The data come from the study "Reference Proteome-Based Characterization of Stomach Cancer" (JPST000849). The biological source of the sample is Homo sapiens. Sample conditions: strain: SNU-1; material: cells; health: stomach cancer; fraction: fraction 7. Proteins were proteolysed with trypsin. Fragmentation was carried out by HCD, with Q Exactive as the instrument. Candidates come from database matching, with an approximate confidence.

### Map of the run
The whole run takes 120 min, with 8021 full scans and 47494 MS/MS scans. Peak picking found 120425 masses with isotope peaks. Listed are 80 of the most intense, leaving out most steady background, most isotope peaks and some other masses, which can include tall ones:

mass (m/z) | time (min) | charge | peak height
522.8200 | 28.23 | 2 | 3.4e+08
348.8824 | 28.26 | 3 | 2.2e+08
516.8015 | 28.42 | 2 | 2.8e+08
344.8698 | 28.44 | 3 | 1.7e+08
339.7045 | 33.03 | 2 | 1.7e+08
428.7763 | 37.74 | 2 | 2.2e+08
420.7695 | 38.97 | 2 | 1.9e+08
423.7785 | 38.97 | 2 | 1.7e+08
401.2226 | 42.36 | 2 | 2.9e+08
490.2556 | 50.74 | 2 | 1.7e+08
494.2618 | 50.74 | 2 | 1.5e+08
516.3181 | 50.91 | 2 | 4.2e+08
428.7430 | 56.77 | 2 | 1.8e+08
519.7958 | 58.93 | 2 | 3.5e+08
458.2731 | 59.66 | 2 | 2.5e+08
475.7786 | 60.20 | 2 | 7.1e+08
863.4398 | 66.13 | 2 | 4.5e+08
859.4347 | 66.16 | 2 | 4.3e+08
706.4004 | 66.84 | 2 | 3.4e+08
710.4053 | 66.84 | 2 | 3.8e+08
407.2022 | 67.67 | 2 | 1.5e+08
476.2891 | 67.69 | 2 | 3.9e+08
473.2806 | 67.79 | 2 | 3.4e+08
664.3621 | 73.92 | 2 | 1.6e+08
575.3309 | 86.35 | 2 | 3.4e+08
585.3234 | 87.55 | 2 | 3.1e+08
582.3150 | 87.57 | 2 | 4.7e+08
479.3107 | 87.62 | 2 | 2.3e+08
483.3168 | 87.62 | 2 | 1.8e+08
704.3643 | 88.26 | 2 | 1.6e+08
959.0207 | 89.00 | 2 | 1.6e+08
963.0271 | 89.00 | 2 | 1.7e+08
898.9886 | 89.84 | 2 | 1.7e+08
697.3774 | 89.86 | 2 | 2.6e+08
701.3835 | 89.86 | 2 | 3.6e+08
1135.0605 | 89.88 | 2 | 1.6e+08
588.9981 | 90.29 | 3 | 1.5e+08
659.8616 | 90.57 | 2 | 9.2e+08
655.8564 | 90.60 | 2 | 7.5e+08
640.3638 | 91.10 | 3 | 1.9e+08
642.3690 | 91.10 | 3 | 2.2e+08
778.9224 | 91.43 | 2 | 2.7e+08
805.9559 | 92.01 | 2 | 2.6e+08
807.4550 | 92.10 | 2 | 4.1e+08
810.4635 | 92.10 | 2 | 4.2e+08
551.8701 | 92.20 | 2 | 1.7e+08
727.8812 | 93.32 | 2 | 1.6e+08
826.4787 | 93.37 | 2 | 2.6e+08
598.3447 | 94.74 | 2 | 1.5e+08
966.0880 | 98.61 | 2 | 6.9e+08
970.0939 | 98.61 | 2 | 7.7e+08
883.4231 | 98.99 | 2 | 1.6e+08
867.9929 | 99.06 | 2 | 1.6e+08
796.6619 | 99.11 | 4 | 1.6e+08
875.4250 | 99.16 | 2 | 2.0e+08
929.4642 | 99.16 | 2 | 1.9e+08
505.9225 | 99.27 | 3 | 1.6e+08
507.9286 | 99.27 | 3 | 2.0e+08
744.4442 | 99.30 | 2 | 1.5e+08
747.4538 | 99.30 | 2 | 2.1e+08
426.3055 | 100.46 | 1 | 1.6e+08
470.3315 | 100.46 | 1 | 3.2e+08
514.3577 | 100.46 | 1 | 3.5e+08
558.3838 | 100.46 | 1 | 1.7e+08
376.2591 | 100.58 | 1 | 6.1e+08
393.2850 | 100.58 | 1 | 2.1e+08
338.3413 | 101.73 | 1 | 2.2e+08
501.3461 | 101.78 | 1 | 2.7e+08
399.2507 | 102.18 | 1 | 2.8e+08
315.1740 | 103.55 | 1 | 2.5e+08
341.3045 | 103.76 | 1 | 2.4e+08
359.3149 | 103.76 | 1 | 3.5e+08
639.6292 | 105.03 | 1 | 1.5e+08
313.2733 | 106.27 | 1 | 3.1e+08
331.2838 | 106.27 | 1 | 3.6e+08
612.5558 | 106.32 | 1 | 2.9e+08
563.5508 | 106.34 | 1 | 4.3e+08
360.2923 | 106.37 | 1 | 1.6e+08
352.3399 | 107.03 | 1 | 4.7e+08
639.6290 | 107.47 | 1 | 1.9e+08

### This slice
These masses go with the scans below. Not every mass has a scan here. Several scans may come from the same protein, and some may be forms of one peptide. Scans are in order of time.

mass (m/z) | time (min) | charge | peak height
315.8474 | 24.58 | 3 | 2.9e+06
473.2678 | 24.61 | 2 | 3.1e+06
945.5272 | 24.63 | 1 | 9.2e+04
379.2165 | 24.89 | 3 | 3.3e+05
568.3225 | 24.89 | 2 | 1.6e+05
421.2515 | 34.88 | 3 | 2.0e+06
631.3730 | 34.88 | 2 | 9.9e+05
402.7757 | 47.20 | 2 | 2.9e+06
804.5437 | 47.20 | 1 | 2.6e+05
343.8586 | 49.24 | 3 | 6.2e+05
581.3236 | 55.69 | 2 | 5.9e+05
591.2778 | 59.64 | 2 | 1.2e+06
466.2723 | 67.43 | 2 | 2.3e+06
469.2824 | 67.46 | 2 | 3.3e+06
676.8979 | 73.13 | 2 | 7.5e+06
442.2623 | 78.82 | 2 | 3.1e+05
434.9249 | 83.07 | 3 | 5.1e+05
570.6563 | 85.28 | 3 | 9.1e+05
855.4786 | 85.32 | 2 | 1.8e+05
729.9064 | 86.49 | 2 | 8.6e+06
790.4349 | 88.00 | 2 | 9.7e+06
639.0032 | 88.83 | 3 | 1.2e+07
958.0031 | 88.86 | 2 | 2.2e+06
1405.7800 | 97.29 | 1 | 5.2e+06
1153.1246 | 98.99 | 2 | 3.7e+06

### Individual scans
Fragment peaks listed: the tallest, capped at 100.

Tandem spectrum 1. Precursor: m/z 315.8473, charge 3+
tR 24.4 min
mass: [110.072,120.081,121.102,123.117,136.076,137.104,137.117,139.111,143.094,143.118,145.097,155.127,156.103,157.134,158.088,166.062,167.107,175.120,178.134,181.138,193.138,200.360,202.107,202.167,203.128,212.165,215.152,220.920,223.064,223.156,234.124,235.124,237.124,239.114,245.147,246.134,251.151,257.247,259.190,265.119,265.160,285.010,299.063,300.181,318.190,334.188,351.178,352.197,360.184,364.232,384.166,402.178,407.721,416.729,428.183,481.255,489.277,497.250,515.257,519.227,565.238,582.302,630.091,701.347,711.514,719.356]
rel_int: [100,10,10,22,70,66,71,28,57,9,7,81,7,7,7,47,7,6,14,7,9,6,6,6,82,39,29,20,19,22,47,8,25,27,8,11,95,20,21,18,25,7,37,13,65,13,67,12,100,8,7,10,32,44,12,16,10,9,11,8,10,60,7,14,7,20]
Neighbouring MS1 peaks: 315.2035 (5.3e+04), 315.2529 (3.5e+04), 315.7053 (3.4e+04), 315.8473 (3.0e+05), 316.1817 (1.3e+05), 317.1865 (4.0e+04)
Peptide: ILHTYYK(+8.01)
Posterior probability: 99%
Protein: Eukaryotic translation initiation factor 3 subunit C-like protein (EIF3CL, B5ME19) (or a close relative)
Ion assignments: {"imm H": 110.072, "imm Y": 136.076, "y1-H2O+": 137.117, "y1+": 155.127, "y2-H2O+": 300.181, "y2+": 318.190, "int(LHT-H2O)": 334.188, "y5-H2O++": 351.178, "int(LHT)": 352.197, "y5++": 360.184, "b3+": 364.232, "int(HTY-H2O)": 384.166, "int(HTY)": 402.178, "y6-H2O++": 407.721, "y6++": 416.729, "int(TYY)": 428.183, "y3+": 481.255, "int(HTYY)": 565.238, "y4+": 582.302, "y5-H2O+": 701.347, "y5+": 719.356}

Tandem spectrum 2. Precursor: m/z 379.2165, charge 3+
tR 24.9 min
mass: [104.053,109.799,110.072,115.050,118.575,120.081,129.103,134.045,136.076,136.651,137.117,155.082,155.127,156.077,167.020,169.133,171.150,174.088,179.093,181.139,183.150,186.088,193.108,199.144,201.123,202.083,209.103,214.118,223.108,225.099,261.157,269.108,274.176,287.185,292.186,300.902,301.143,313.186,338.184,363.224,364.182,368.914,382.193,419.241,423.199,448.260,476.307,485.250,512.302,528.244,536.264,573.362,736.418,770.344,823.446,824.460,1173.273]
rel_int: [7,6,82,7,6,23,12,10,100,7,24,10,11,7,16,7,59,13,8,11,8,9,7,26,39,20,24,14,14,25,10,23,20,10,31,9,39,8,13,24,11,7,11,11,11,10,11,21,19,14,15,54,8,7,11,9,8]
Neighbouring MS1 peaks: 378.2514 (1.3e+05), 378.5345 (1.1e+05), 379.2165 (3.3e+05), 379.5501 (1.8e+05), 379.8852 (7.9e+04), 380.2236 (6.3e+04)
Peptide: VVNSYPLAHK(+8.01)
Posterior probability: 99%
Protein: Probable ATP-dependent RNA helicase DDX20 (DDX20, Q9UHI6)
Ion assignments: {"imm H": 110.072, "imm Y": 136.076, "y1-H2O+": 137.117, "y1+": 155.127, "a2+": 171.150, "int(NS-CO)": 174.088, "b2+": 199.144, "int(NS)": 202.083, "int(AH)": 209.103, "int(VN)": 214.118, "y2-H2O+": 274.176, "y5++": 287.185, "y2+": 292.186, "b3+": 313.186, "y3+": 363.224, "int(PLAH)": 419.241, "y4+": 476.307, "y5+": 573.362, "y6+": 736.418, "y7+": 823.446}

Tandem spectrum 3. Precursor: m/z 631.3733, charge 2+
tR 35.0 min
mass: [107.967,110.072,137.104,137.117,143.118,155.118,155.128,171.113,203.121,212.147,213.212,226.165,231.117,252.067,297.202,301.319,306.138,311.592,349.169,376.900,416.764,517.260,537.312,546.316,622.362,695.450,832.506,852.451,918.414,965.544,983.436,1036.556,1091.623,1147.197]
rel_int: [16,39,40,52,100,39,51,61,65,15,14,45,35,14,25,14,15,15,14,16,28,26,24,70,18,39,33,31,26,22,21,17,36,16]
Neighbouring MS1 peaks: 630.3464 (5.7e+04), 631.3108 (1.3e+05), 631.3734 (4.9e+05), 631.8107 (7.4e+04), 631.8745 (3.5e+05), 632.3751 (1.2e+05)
Peptide: AVTGTHTLALAAK(+8.01)
Posterior probability: 99%
Protein: Translation initiation factor eIF2B subunit beta (EIF2B2, P49770)
Ion assignments: {"imm H": 110.072, "y1-H2O+": 137.117, "a2+": 143.118, "y1+": 155.128, "b2+": 171.113, "y2+": 226.165, "y3+": 297.202, "y8++": 416.764, "y11-H2O++": 537.312, "y11++": 546.316, "precursor-H2O++": 622.362, "y7+": 695.450, "y8+": 832.506, "b9+": 852.451, "b10+": 965.544, "y11+": 1091.623}

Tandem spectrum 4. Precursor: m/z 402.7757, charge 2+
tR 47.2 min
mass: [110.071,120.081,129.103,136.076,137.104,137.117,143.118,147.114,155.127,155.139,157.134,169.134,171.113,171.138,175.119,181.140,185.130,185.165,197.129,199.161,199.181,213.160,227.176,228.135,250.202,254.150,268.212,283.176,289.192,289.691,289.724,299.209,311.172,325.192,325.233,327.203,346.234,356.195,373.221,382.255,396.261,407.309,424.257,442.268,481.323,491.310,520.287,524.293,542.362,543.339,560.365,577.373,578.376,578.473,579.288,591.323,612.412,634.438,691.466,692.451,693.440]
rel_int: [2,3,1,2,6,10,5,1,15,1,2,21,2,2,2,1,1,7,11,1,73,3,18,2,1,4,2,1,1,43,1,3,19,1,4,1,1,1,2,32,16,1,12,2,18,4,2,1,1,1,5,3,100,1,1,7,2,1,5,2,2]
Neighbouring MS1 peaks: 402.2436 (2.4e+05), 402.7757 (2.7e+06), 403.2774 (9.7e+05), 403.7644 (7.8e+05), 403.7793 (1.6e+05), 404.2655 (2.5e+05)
Peptide: ILPVGGIK(+8.01)
Posterior probability: 99%
Protein: Lon protease homolog, mitochondrial (LONP1, P36776)
Ion assignments: {"y1-H2O+": 137.117, "int(GI-CO)": 143.118, "y1+": 155.127, "int(PV-CO)": 169.134, "int(GI)": 171.113, "int(PV)": 197.129, "a2+": 199.181, "b2+": 227.176, "int(GGI)": 228.135, "y2-H2O+": 250.202, "int(PVG)": 254.150, "y2+": 268.212, "y6++": 289.691, "int(PVGG)": 311.172, "y3+": 325.233, "int(VGGI)": 327.203, "y7++": 346.234, "y4+": 382.255, "int(PVGGI)": 424.257, "y5+": 481.323, "y6+": 578.376, "y7+": 691.466}

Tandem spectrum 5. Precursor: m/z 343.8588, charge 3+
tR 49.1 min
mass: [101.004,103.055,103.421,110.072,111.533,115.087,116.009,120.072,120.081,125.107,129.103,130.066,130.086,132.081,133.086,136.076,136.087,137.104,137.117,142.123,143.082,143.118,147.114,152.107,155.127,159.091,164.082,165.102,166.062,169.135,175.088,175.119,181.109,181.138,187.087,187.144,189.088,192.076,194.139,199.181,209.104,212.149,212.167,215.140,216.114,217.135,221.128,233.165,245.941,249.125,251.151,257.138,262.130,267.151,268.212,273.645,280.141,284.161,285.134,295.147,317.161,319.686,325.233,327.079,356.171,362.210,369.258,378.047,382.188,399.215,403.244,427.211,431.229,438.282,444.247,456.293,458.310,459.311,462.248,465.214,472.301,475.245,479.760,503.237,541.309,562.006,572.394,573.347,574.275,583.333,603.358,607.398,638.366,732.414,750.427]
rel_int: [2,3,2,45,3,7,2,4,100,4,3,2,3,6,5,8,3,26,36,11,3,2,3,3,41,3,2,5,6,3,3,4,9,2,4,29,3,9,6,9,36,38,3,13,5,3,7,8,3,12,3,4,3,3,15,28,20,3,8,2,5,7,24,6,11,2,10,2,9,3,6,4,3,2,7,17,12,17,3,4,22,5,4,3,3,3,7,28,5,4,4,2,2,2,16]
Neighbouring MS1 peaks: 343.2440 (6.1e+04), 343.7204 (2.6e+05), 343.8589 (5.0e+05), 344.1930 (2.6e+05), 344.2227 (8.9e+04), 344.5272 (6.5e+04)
Peptide: AAHFFSTLK(+8.01)
Posterior probability: 99%
Protein: Acylglycerol kinase, mitochondrial (AGK, Q53H12)
Ion assignments: {"imm H": 110.072, "a2+": 115.087, "imm F": 120.081, "y1-H2O+": 137.117, "b2+": 143.082, "y1+": 155.127, "b3-H2O+": 262.130, "y2+": 268.212, "b3+": 280.141, "int(AHF)": 356.171, "y3+": 369.258, "a4+": 399.215, "b4+": 427.211, "y4-H2O+": 438.282, "y7++": 444.247, "y4+": 456.293, "y8++": 479.760, "int(AHFF)": 503.237, "b5+": 574.275, "y5+": 603.358, "y6-H2O+": 732.414, "y6+": 750.427}

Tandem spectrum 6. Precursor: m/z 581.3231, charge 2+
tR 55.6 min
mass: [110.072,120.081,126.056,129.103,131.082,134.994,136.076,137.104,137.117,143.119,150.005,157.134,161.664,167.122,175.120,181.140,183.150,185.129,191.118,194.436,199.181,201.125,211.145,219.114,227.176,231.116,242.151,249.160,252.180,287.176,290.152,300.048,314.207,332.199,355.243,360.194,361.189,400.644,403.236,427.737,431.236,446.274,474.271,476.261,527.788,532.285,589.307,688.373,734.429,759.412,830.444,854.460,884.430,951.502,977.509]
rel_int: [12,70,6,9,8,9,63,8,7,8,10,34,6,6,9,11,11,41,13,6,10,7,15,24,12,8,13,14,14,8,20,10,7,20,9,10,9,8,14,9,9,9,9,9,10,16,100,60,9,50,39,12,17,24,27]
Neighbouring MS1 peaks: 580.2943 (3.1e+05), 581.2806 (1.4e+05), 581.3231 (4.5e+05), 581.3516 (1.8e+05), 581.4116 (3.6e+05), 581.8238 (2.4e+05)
Peptide: ALFAAVGTAGQR
Posterior probability: 99%
Protein: Alpha-aminoadipic semialdehyde dehydrogenase (ALDH7A1, P49419)
Ion assignments: {"imm F": 120.081, "a2+": 157.134, "y1+": 175.120, "b2+": 185.129, "int(FA-CO)": 191.118, "int(FA)": 219.114, "int(AAV)": 242.151, "int(FAA)": 290.152, "b3+": 332.199, "y3+": 360.194, "b4+": 403.236, "y4+": 431.236, "a5+": 446.274, "b5+": 474.271, "y5+": 532.285, "y6+": 589.307, "y7+": 688.373, "y8+": 759.412, "y9+": 830.444, "y10+": 977.509}

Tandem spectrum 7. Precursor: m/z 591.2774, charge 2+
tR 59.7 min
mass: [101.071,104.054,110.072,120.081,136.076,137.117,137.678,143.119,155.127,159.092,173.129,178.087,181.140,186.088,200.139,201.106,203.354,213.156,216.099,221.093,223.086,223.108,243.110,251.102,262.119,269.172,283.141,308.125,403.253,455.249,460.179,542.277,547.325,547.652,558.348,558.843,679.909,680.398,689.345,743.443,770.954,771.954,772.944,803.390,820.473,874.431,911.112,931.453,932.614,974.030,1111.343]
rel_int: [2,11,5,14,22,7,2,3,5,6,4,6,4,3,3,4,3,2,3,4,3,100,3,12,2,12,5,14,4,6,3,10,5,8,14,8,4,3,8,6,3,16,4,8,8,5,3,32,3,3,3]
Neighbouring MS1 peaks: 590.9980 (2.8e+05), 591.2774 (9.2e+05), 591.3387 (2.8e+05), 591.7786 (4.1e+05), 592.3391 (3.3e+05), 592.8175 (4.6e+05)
Peptide: SYGANFSWNK(+8.01)
Posterior probability: 99%
Protein: NADH dehydrogenase [ubiquinone] iron-sulfur protein 4, mitochondrial (NDUFS4, O43181)
Ion assignments: {"imm F": 120.081, "imm Y": 136.076, "y1-H2O+": 137.117, "y1+": 155.127, "imm W": 159.092, "int(AN)": 186.088, "int(YG)": 221.093, "a2+": 223.108, "int(GAN)": 243.110, "b2+": 251.102, "int(NF)": 262.119, "y2+": 269.172, "b3+": 308.125, "y3+": 455.249, "y4+": 542.277, "y5+": 689.345, "y6+": 803.390, "y7+": 874.431, "y8+": 931.453}

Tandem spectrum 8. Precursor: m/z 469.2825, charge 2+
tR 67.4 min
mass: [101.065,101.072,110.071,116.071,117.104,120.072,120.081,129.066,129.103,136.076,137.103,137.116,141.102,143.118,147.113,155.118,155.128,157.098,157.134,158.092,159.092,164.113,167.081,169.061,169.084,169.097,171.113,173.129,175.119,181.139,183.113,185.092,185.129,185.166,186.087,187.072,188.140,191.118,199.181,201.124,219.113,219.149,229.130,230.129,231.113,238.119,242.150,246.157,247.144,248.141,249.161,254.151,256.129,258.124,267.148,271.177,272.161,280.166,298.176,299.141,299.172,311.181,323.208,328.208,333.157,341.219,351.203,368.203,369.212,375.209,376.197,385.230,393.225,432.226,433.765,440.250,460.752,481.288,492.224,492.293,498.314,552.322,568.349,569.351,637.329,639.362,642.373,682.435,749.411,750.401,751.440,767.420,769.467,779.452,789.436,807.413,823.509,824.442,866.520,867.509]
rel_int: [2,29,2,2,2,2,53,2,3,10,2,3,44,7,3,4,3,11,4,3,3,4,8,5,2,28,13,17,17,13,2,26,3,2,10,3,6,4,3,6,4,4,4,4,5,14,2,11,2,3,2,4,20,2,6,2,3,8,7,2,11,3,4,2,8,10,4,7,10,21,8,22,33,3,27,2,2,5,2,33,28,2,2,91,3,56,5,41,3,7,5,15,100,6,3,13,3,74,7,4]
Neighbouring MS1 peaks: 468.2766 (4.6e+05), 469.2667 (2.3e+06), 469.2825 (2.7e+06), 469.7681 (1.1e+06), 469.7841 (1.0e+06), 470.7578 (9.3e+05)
Peptide: APSIALGFR(+6.02)
Posterior probability: 99%
Protein: Major facilitator superfamily domain-containing protein 10 (MFSD10, Q14728)
Ion assignments: {"imm F": 120.081, "a2+": 141.102, "int(LG-CO)": 143.118, "int(PS-CO)": 157.098, "int(IA-CO)": 157.134, "y1-NH3+": 164.113, "int(PS-H2O)": 167.081, "b2+": 169.097, "int(LG)": 171.113, "int(SI-CO)": 173.129, "y1+": 181.139, "int(SI-H2O)": 183.113, "int(PS)": 185.092, "int(IA)": 185.129, "int(SI)": 201.124, "b3-H2O+": 238.119, "int(ALG)": 242.150, "int(SIA-H2O)": 254.151, "b3+": 256.129, "int(SIA)": 272.161, "int(PSI-H2O)": 280.166, "int(PSI)": 298.176, "y2-NH3+": 311.181, "y2+": 328.208, "a4+": 341.219, "b4-H2O+": 351.203, "y3-NH3+": 368.203, "b4+": 369.212, "y3+": 385.230, "y8++": 433.765, "b5+": 440.250, "y4-NH3+": 481.288, "y4+": 498.314, "y5-NH3+": 552.322, "y5+": 569.351, "y6+": 682.435, "y7+": 769.467, "y8+": 866.520}

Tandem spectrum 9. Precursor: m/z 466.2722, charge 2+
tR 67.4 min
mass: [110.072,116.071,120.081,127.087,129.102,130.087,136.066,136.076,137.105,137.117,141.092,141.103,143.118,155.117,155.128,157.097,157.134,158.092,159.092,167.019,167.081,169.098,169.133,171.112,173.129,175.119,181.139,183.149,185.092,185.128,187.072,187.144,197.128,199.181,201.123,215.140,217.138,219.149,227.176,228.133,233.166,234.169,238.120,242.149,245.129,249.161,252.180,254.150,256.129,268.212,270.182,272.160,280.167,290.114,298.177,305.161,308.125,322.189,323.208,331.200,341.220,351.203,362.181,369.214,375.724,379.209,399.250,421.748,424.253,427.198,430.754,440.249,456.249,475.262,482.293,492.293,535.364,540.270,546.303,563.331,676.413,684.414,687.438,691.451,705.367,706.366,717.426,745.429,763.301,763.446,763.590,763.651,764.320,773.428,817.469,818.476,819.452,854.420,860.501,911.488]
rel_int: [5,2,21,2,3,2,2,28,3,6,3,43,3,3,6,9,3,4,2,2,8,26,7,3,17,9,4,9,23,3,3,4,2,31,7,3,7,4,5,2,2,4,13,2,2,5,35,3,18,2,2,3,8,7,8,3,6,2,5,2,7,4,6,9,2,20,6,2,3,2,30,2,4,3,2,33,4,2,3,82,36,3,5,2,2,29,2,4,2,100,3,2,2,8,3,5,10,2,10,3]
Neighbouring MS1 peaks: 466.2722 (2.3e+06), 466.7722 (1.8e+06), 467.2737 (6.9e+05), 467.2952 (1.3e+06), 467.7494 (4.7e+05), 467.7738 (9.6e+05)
Compared with scan 8, the neutral mass is about 6.02 Da lighter. The peaks in common include that scan's b2+, b3+, b4+ and b5+. Moved by the same mass: that scan's y1+ to 175.119, y2+ to 322.189, y3+ to 379.209, y4+ to 492.293, y5+ to 563.331.
Peptide: APSIALGFR
Posterior probability: 99%
Protein: Major facilitator superfamily domain-containing protein 10 (MFSD10, Q14728)
Ion assignments: {"imm F": 120.081, "a2+": 141.103, "int(LG-CO)": 143.118, "int(PS-CO)": 157.097, "int(IA-CO)": 157.134, "y1-NH3+": 158.092, "int(PS-H2O)": 167.081, "b2+": 169.098, "int(LG)": 171.112, "int(SI-CO)": 173.129, "y1+": 175.119, "int(PS)": 185.092, "int(IA)": 185.128, "int(SI)": 201.123, "a3+": 228.133, "b3-H2O+": 238.120, "int(ALG)": 242.149, "int(SIA-H2O)": 254.150, "b3+": 256.129, "int(SIA)": 272.160, "int(PSI-H2O)": 280.167, "int(PSI)": 298.177, "y2-NH3+": 305.161, "y2+": 322.189, "a4+": 341.220, "b4-H2O+": 351.203, "y3-NH3+": 362.181, "b4+": 369.214, "y3+": 379.209, "y8-H2O++": 421.748, "y8++": 430.754, "b5+": 440.249, "y4-NH3+": 475.262, "y4+": 492.293, "y5-NH3+": 546.303, "y5+": 563.331, "y6+": 676.413, "y7-H2O+": 745.429, "y7+": 763.446, "y8+": 860.501}

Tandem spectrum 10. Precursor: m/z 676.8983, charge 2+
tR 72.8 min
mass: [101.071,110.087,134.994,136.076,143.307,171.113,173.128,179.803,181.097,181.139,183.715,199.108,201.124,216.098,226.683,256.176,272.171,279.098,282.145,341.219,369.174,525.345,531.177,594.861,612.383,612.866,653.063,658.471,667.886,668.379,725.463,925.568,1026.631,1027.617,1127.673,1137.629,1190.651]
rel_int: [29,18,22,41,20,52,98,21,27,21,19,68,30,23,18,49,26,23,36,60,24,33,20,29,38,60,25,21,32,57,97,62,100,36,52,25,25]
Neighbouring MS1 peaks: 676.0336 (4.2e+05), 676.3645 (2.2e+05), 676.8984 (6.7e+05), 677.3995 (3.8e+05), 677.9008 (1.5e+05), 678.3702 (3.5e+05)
Peptide: GAPTTSLISVAVTK(+8.01)
Posterior probability: 99%
Protein: Alpha-aminoadipic semialdehyde dehydrogenase (ALDH7A1, P49419)
Ion assignments: {"a2+": 101.071, "int(VA)": 171.113, "int(SL-CO)": 173.128, "int(PT-H2O)": 181.097, "int(PT)": 199.108, "int(SL)": 201.124, "y2+": 256.176, "y5+": 525.345, "y6+": 612.383, "y12++": 612.866, "precursor-H2O++": 667.886, "precursor-NH3++": 668.379, "y7+": 725.463, "y9+": 925.568, "y10+": 1026.631, "y11+": 1127.673}

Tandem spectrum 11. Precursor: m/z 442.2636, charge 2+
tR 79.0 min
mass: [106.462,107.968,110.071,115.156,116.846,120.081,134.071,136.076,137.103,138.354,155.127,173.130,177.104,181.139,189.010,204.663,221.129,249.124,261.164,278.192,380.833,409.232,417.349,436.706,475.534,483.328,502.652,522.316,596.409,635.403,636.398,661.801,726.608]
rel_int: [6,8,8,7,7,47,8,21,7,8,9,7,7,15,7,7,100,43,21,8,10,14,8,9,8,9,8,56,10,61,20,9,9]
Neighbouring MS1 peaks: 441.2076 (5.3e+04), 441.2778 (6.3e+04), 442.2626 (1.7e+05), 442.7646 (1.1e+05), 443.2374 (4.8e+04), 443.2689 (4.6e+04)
Peptide: TFLLMPR(+6.02)
Posterior probability: 99%
Protein: Equilibrative nucleobase transporter 1 (SLC43A3, Q8NBI5)
Ion assignments: {"imm F": 120.081, "y1+": 181.139, "a2+": 221.129, "b2+": 249.124, "y2-NH3+": 261.164, "y2+": 278.192, "y3+": 409.232, "y4+": 522.316, "y5+": 635.403}

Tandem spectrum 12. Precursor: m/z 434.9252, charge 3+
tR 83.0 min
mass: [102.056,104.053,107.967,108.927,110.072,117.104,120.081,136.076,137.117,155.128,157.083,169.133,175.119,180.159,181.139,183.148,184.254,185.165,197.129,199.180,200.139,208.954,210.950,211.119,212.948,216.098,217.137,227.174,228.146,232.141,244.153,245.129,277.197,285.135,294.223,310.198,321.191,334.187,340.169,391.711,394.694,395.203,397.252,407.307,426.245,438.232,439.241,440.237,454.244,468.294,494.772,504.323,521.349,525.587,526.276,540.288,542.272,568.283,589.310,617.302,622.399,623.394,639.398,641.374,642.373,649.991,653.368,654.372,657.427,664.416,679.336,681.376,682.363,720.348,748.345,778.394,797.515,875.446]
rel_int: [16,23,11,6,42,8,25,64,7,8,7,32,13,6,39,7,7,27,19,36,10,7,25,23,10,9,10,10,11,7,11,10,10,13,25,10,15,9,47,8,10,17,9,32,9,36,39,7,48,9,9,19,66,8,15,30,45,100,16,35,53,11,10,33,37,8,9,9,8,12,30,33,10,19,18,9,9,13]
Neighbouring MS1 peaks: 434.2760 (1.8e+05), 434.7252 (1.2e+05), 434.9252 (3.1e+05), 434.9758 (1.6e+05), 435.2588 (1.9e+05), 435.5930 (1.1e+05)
Peptide: R(+6.02)FEELTNLIR(+6.02)
Posterior probability: 99%
Protein: Eukaryotic translation initiation factor 3 subunit C-like protein (EIF3CL, B5ME19) (or a close relative)
Ion assignments: {"imm E": 102.056, "imm F": 120.081, "y1+": 181.139, "b3-H2O++": 211.119, "y2-NH3+": 277.197, "y2+": 294.223, "b2+": 310.198, "b6++": 391.711, "y3+": 407.307, "b3+": 439.241, "y4-NH3+": 504.323, "y4+": 521.349, "a4+": 540.288, "b4+": 568.283, "y5+": 622.399}

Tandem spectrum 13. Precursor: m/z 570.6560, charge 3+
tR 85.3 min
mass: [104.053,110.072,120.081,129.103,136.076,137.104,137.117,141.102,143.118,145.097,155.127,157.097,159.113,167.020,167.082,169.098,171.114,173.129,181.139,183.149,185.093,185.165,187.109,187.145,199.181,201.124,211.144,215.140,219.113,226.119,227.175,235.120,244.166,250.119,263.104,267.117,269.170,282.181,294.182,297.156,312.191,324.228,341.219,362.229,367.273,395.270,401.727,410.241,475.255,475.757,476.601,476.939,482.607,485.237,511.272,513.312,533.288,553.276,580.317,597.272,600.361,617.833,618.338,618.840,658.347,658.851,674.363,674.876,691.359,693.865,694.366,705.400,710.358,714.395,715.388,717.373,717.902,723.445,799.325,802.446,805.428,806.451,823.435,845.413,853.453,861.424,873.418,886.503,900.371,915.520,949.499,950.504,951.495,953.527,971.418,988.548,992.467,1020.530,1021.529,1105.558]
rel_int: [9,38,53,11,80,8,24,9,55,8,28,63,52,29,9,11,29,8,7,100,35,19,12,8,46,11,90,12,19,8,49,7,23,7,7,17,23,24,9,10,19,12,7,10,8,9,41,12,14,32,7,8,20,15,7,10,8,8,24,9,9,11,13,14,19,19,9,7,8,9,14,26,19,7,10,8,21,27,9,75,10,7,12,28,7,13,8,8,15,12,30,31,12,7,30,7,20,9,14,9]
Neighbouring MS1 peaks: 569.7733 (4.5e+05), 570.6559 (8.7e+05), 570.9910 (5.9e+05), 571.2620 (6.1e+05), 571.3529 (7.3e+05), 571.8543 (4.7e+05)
Peptide: LPIAPLIMGSHPVDNK(+8.01)
Posterior probability: 99%
Protein: Mediator of RNA polymerase II transcription subunit 1 (MED1, Q15648)
Ion assignments: {"imm M": 104.053, "imm H": 110.072, "y1-H2O+": 137.117, "y1+": 155.127, "a2+": 183.149, "b2+": 211.144, "y2+": 269.170, "int(PIA)": 282.181, "b3+": 324.228, "b4+": 395.270, "y10++": 553.276, "y5+": 580.317, "y12++": 658.347, "y12++ 13C": 658.851, "y13++": 693.865, "y13++ 13C": 694.366, "y6+": 717.373, "y8+": 861.424, "y9+": 992.467, "y10+": 1105.558}

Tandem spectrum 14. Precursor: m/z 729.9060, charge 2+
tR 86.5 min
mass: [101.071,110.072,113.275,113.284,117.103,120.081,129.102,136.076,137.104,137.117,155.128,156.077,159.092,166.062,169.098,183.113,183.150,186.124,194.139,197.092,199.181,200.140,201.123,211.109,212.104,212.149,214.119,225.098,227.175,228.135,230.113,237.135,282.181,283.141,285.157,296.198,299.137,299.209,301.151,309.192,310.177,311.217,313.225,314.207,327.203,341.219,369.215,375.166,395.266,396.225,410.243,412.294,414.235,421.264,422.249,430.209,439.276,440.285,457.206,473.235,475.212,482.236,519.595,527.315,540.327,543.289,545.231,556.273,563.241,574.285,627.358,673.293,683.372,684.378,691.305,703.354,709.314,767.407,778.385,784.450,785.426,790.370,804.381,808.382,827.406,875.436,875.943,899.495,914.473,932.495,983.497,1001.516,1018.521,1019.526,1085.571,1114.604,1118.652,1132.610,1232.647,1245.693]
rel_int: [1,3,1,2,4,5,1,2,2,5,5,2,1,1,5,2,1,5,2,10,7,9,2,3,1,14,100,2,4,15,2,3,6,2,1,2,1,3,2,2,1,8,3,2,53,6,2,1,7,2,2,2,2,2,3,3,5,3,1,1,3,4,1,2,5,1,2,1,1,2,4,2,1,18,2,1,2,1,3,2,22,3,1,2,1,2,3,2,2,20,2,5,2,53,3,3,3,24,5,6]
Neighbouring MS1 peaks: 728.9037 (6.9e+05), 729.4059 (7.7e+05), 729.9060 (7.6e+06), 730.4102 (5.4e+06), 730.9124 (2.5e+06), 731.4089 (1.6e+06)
Peptide: VNLLSFTGSTQVGK(+8.01)
Posterior probability: 99%
Protein: Alpha-aminoadipic semialdehyde dehydrogenase (ALDH7A1, P49419)
Ion assignments: {"imm Q": 101.071, "imm F": 120.081, "y1-H2O+": 137.117, "y1+": 155.128, "int(LS-H2O)": 183.113, "a2+": 186.124, "y2-H2O+": 194.139, "b2-NH3+": 197.092, "int(LL-CO)": 199.181, "int(NL-CO)": 200.140, "int(LS)": 201.123, "int(TQ-H2O)": 212.104, "y2+": 212.149, "b2+": 214.119, "int(LL)": 227.175, "int(NL)": 228.135, "int(TQ)": 230.113, "int(QVG)": 285.157, "int(LLS-H2O)": 296.198, "a3+": 299.209, "b3-H2O+": 309.192, "b3-NH3+": 310.177, "y3+": 311.217, "int(LLS)": 314.207, "b3+": 327.203, "int(NLL)": 341.219, "a4+": 412.294, "y4-H2O+": 421.264, "y4-NH3+": 422.249, "y4+": 439.276, "b4+": 440.285, "b5+": 527.315, "y5+": 540.327, "y6+": 627.358, "y7+": 684.378, "y8-H2O+": 767.407, "y8+": 785.426, "y9+": 932.495, "y10-H2O+": 1001.516, "y10+": 1019.526, "y11-H2O+": 1114.604, "y11+": 1132.610, "y12+": 1245.693}

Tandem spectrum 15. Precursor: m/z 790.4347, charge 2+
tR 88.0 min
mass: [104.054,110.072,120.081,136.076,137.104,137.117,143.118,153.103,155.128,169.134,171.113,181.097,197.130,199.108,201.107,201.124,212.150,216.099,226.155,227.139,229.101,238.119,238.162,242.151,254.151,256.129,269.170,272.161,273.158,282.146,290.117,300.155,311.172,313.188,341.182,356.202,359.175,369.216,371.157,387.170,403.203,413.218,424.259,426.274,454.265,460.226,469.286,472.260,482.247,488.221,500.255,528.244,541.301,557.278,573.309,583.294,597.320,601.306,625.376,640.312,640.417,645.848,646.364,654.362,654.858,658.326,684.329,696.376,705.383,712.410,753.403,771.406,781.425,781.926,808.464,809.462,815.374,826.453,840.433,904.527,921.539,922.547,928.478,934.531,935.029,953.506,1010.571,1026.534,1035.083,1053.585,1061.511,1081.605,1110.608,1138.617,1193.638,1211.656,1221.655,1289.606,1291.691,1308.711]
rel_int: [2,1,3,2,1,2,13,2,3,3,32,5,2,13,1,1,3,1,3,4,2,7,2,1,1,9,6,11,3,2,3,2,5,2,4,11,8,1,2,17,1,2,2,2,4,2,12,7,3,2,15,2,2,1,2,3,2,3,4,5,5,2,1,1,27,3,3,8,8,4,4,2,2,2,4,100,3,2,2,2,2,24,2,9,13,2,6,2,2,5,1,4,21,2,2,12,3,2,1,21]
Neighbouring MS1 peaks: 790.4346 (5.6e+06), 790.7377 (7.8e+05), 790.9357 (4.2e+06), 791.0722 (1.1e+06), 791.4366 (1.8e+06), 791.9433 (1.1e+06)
Peptide: GLTPTGMLPSGVLSGGK(+8.01)
Posterior probability: 99%
Protein: Protein phosphatase 3 catalytic subunit alpha (PPP3CA, Q08209)
Ion assignments: {"imm M": 104.054, "y1-H2O+": 137.117, "a2+": 143.118, "b2-H2O+": 153.103, "y1+": 155.128, "b2+": 171.113, "int(TP-H2O)": 181.097, "int(TP)": 199.108, "int(LS)": 201.124, "y2+": 212.150, "int(PTG-H2O)": 238.119, "b3-H2O+": 254.151, "int(PTG)": 256.129, "y3+": 269.170, "b3+": 272.161, "int(TPT-H2O)": 282.146, "int(TGM)": 290.117, "int(TPT)": 300.155, "int(PSGV)": 341.182, "y4+": 356.202, "b4+": 369.216, "int(PTGM)": 387.170, "int(TGML)": 403.203, "int(PSGVL)": 454.265, "y5+": 469.286, "int(PTGML)": 500.255, "int(PSGVLS)": 541.301, "y7+": 625.376, "b7-H2O+": 640.312, "y14-H2O++": 645.848, "y14++": 654.858, "b7+": 658.326, "y15-H2O++": 696.376, "y15++": 705.383, "y8+": 712.410, "b8-H2O+": 753.403, "b8+": 771.406, "precursor-H2O++": 781.425, "precursor-NH3++": 781.926, "y9+": 809.462, "y10-H2O+": 904.527, "y10+": 922.547, "y11+": 1053.585, "y12+": 1110.608, "y13-H2O+": 1193.638, "y13+": 1211.656, "y14-NH3+": 1291.691, "y14+": 1308.711}

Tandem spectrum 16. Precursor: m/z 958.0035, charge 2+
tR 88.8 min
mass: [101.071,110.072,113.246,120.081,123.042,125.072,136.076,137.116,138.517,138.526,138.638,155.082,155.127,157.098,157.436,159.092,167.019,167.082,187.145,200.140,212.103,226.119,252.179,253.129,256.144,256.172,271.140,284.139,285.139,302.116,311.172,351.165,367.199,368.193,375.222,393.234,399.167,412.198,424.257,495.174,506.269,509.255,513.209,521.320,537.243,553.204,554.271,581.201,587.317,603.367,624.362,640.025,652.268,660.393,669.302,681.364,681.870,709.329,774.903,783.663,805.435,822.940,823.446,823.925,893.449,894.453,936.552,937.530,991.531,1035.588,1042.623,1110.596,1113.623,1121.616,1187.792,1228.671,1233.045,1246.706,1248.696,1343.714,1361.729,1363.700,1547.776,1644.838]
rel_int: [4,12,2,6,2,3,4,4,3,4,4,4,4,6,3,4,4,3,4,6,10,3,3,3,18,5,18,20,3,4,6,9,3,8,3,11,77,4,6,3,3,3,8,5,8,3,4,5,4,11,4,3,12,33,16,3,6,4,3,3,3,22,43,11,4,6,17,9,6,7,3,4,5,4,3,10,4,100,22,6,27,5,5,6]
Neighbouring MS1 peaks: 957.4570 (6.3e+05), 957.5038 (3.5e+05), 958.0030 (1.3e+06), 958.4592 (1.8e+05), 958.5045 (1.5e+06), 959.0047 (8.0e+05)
Peptide: VGNPWDPNVLYGPLHTK(+8.01)
Posterior probability: 99%
Protein: Alpha-aminoadipic semialdehyde dehydrogenase (ALDH7A1, P49419)
Ion assignments: {"imm H": 110.072, "imm Y": 136.076, "y1-H2O+": 137.116, "int(GP)": 155.082, "y1+": 155.127, "b2+": 157.098, "imm W": 159.092, "int(NP)": 212.103, "b3-H2O+": 253.129, "int(PW-CO)": 256.144, "y2+": 256.172, "b3+": 271.140, "int(PW)": 284.139, "int(WD)": 302.116, "int(PNV)": 311.172, "b4-NH3+": 351.165, "b4+": 368.193, "y3-H2O+": 375.222, "y3+": 393.234, "int(PWD)": 399.167, "int(PNVL)": 424.257, "int(NPWD)": 513.209, "b5-NH3+": 537.243, "b5+": 554.271, "int(PNVLY)": 587.317, "y5+": 603.367, "b6-NH3+": 652.268, "y6+": 660.393, "b6+": 669.302, "y12++": 681.364, "int(PWDPNV)": 709.329, "y7-H2O+": 805.435, "y14++": 822.940, "y7+": 823.446, "y8+": 936.552, "y9+": 1035.588, "y11-H2O+": 1228.671, "y11+": 1246.706, "y12-H2O+": 1343.714, "y12+": 1361.729, "y14+": 1644.838}

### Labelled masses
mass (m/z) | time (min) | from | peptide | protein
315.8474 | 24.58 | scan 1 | ILHTYYK(+8.01) | EIF3CL (or a close relative)
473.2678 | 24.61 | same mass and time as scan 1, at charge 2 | ILHTYYK(+8.01) | EIF3CL (or a close relative)
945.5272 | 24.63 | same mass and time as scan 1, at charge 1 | ILHTYYK(+8.01) | EIF3CL (or a close relative)
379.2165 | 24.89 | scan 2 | VVNSYPLAHK(+8.01) | DDX20
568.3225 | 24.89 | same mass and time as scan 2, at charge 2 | VVNSYPLAHK(+8.01) | DDX20
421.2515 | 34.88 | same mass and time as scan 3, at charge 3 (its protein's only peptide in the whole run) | AVTGTHTLALAAK(+8.01) | EIF2B2 (rests on one peptide)
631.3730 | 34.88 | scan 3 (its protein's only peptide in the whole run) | AVTGTHTLALAAK(+8.01) | EIF2B2 (rests on one peptide)
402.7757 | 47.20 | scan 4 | ILPVGGIK(+8.01) | LONP1
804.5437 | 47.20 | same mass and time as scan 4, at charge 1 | ILPVGGIK(+8.01) | LONP1
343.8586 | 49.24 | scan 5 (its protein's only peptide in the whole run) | AAHFFSTLK(+8.01) | AGK (rests on one peptide)
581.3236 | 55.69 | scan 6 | ALFAAVGTAGQR | ALDH7A1
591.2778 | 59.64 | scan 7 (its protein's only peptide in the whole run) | SYGANFSWNK(+8.01) | NDUFS4 (rests on one peptide)
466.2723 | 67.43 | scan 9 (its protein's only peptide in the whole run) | APSIALGFR | MFSD10 (rests on one peptide)
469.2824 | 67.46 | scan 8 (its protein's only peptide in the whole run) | APSIALGFR(+6.02) | MFSD10 (rests on one peptide)
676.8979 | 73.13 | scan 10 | GAPTTSLISVAVTK(+8.01) | ALDH7A1
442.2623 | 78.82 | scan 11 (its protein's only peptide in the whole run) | TFLLMPR(+6.02) | SLC43A3 (rests on one peptide)
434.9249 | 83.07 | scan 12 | R(+6.02)FEELTNLIR(+6.02) | EIF3CL (or a close relative)
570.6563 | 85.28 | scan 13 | LPIAPLIMGSHPVDNK(+8.01) | MED1
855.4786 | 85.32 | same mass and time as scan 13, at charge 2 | LPIAPLIMGSHPVDNK(+8.01) | MED1
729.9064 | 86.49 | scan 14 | VNLLSFTGSTQVGK(+8.01) | ALDH7A1
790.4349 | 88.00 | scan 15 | GLTPTGMLPSGVLSGGK(+8.01) | PPP3CA
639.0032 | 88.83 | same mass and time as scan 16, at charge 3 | VGNPWDPNVLYGPLHTK(+8.01) | ALDH7A1
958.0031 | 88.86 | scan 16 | VGNPWDPNVLYGPLHTK(+8.01) | ALDH7A1
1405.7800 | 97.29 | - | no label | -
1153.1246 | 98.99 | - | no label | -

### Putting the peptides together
- Scans 1 and 12: 2 peptides of Eukaryotic translation initiation factor 3 subunit C-like protein (EIF3CL, B5ME19). These scans cover residues 56-65 and 508-514 of its 914 residues. Each could also come from a close relative.
- Scans 6, 10, 14 and 16: 4 peptides of Alpha-aminoadipic semialdehyde dehydrogenase (ALDH7A1, P49419). These scans cover residues 219-232, 267-280, 318-329 and 359-375 of its 539 residues.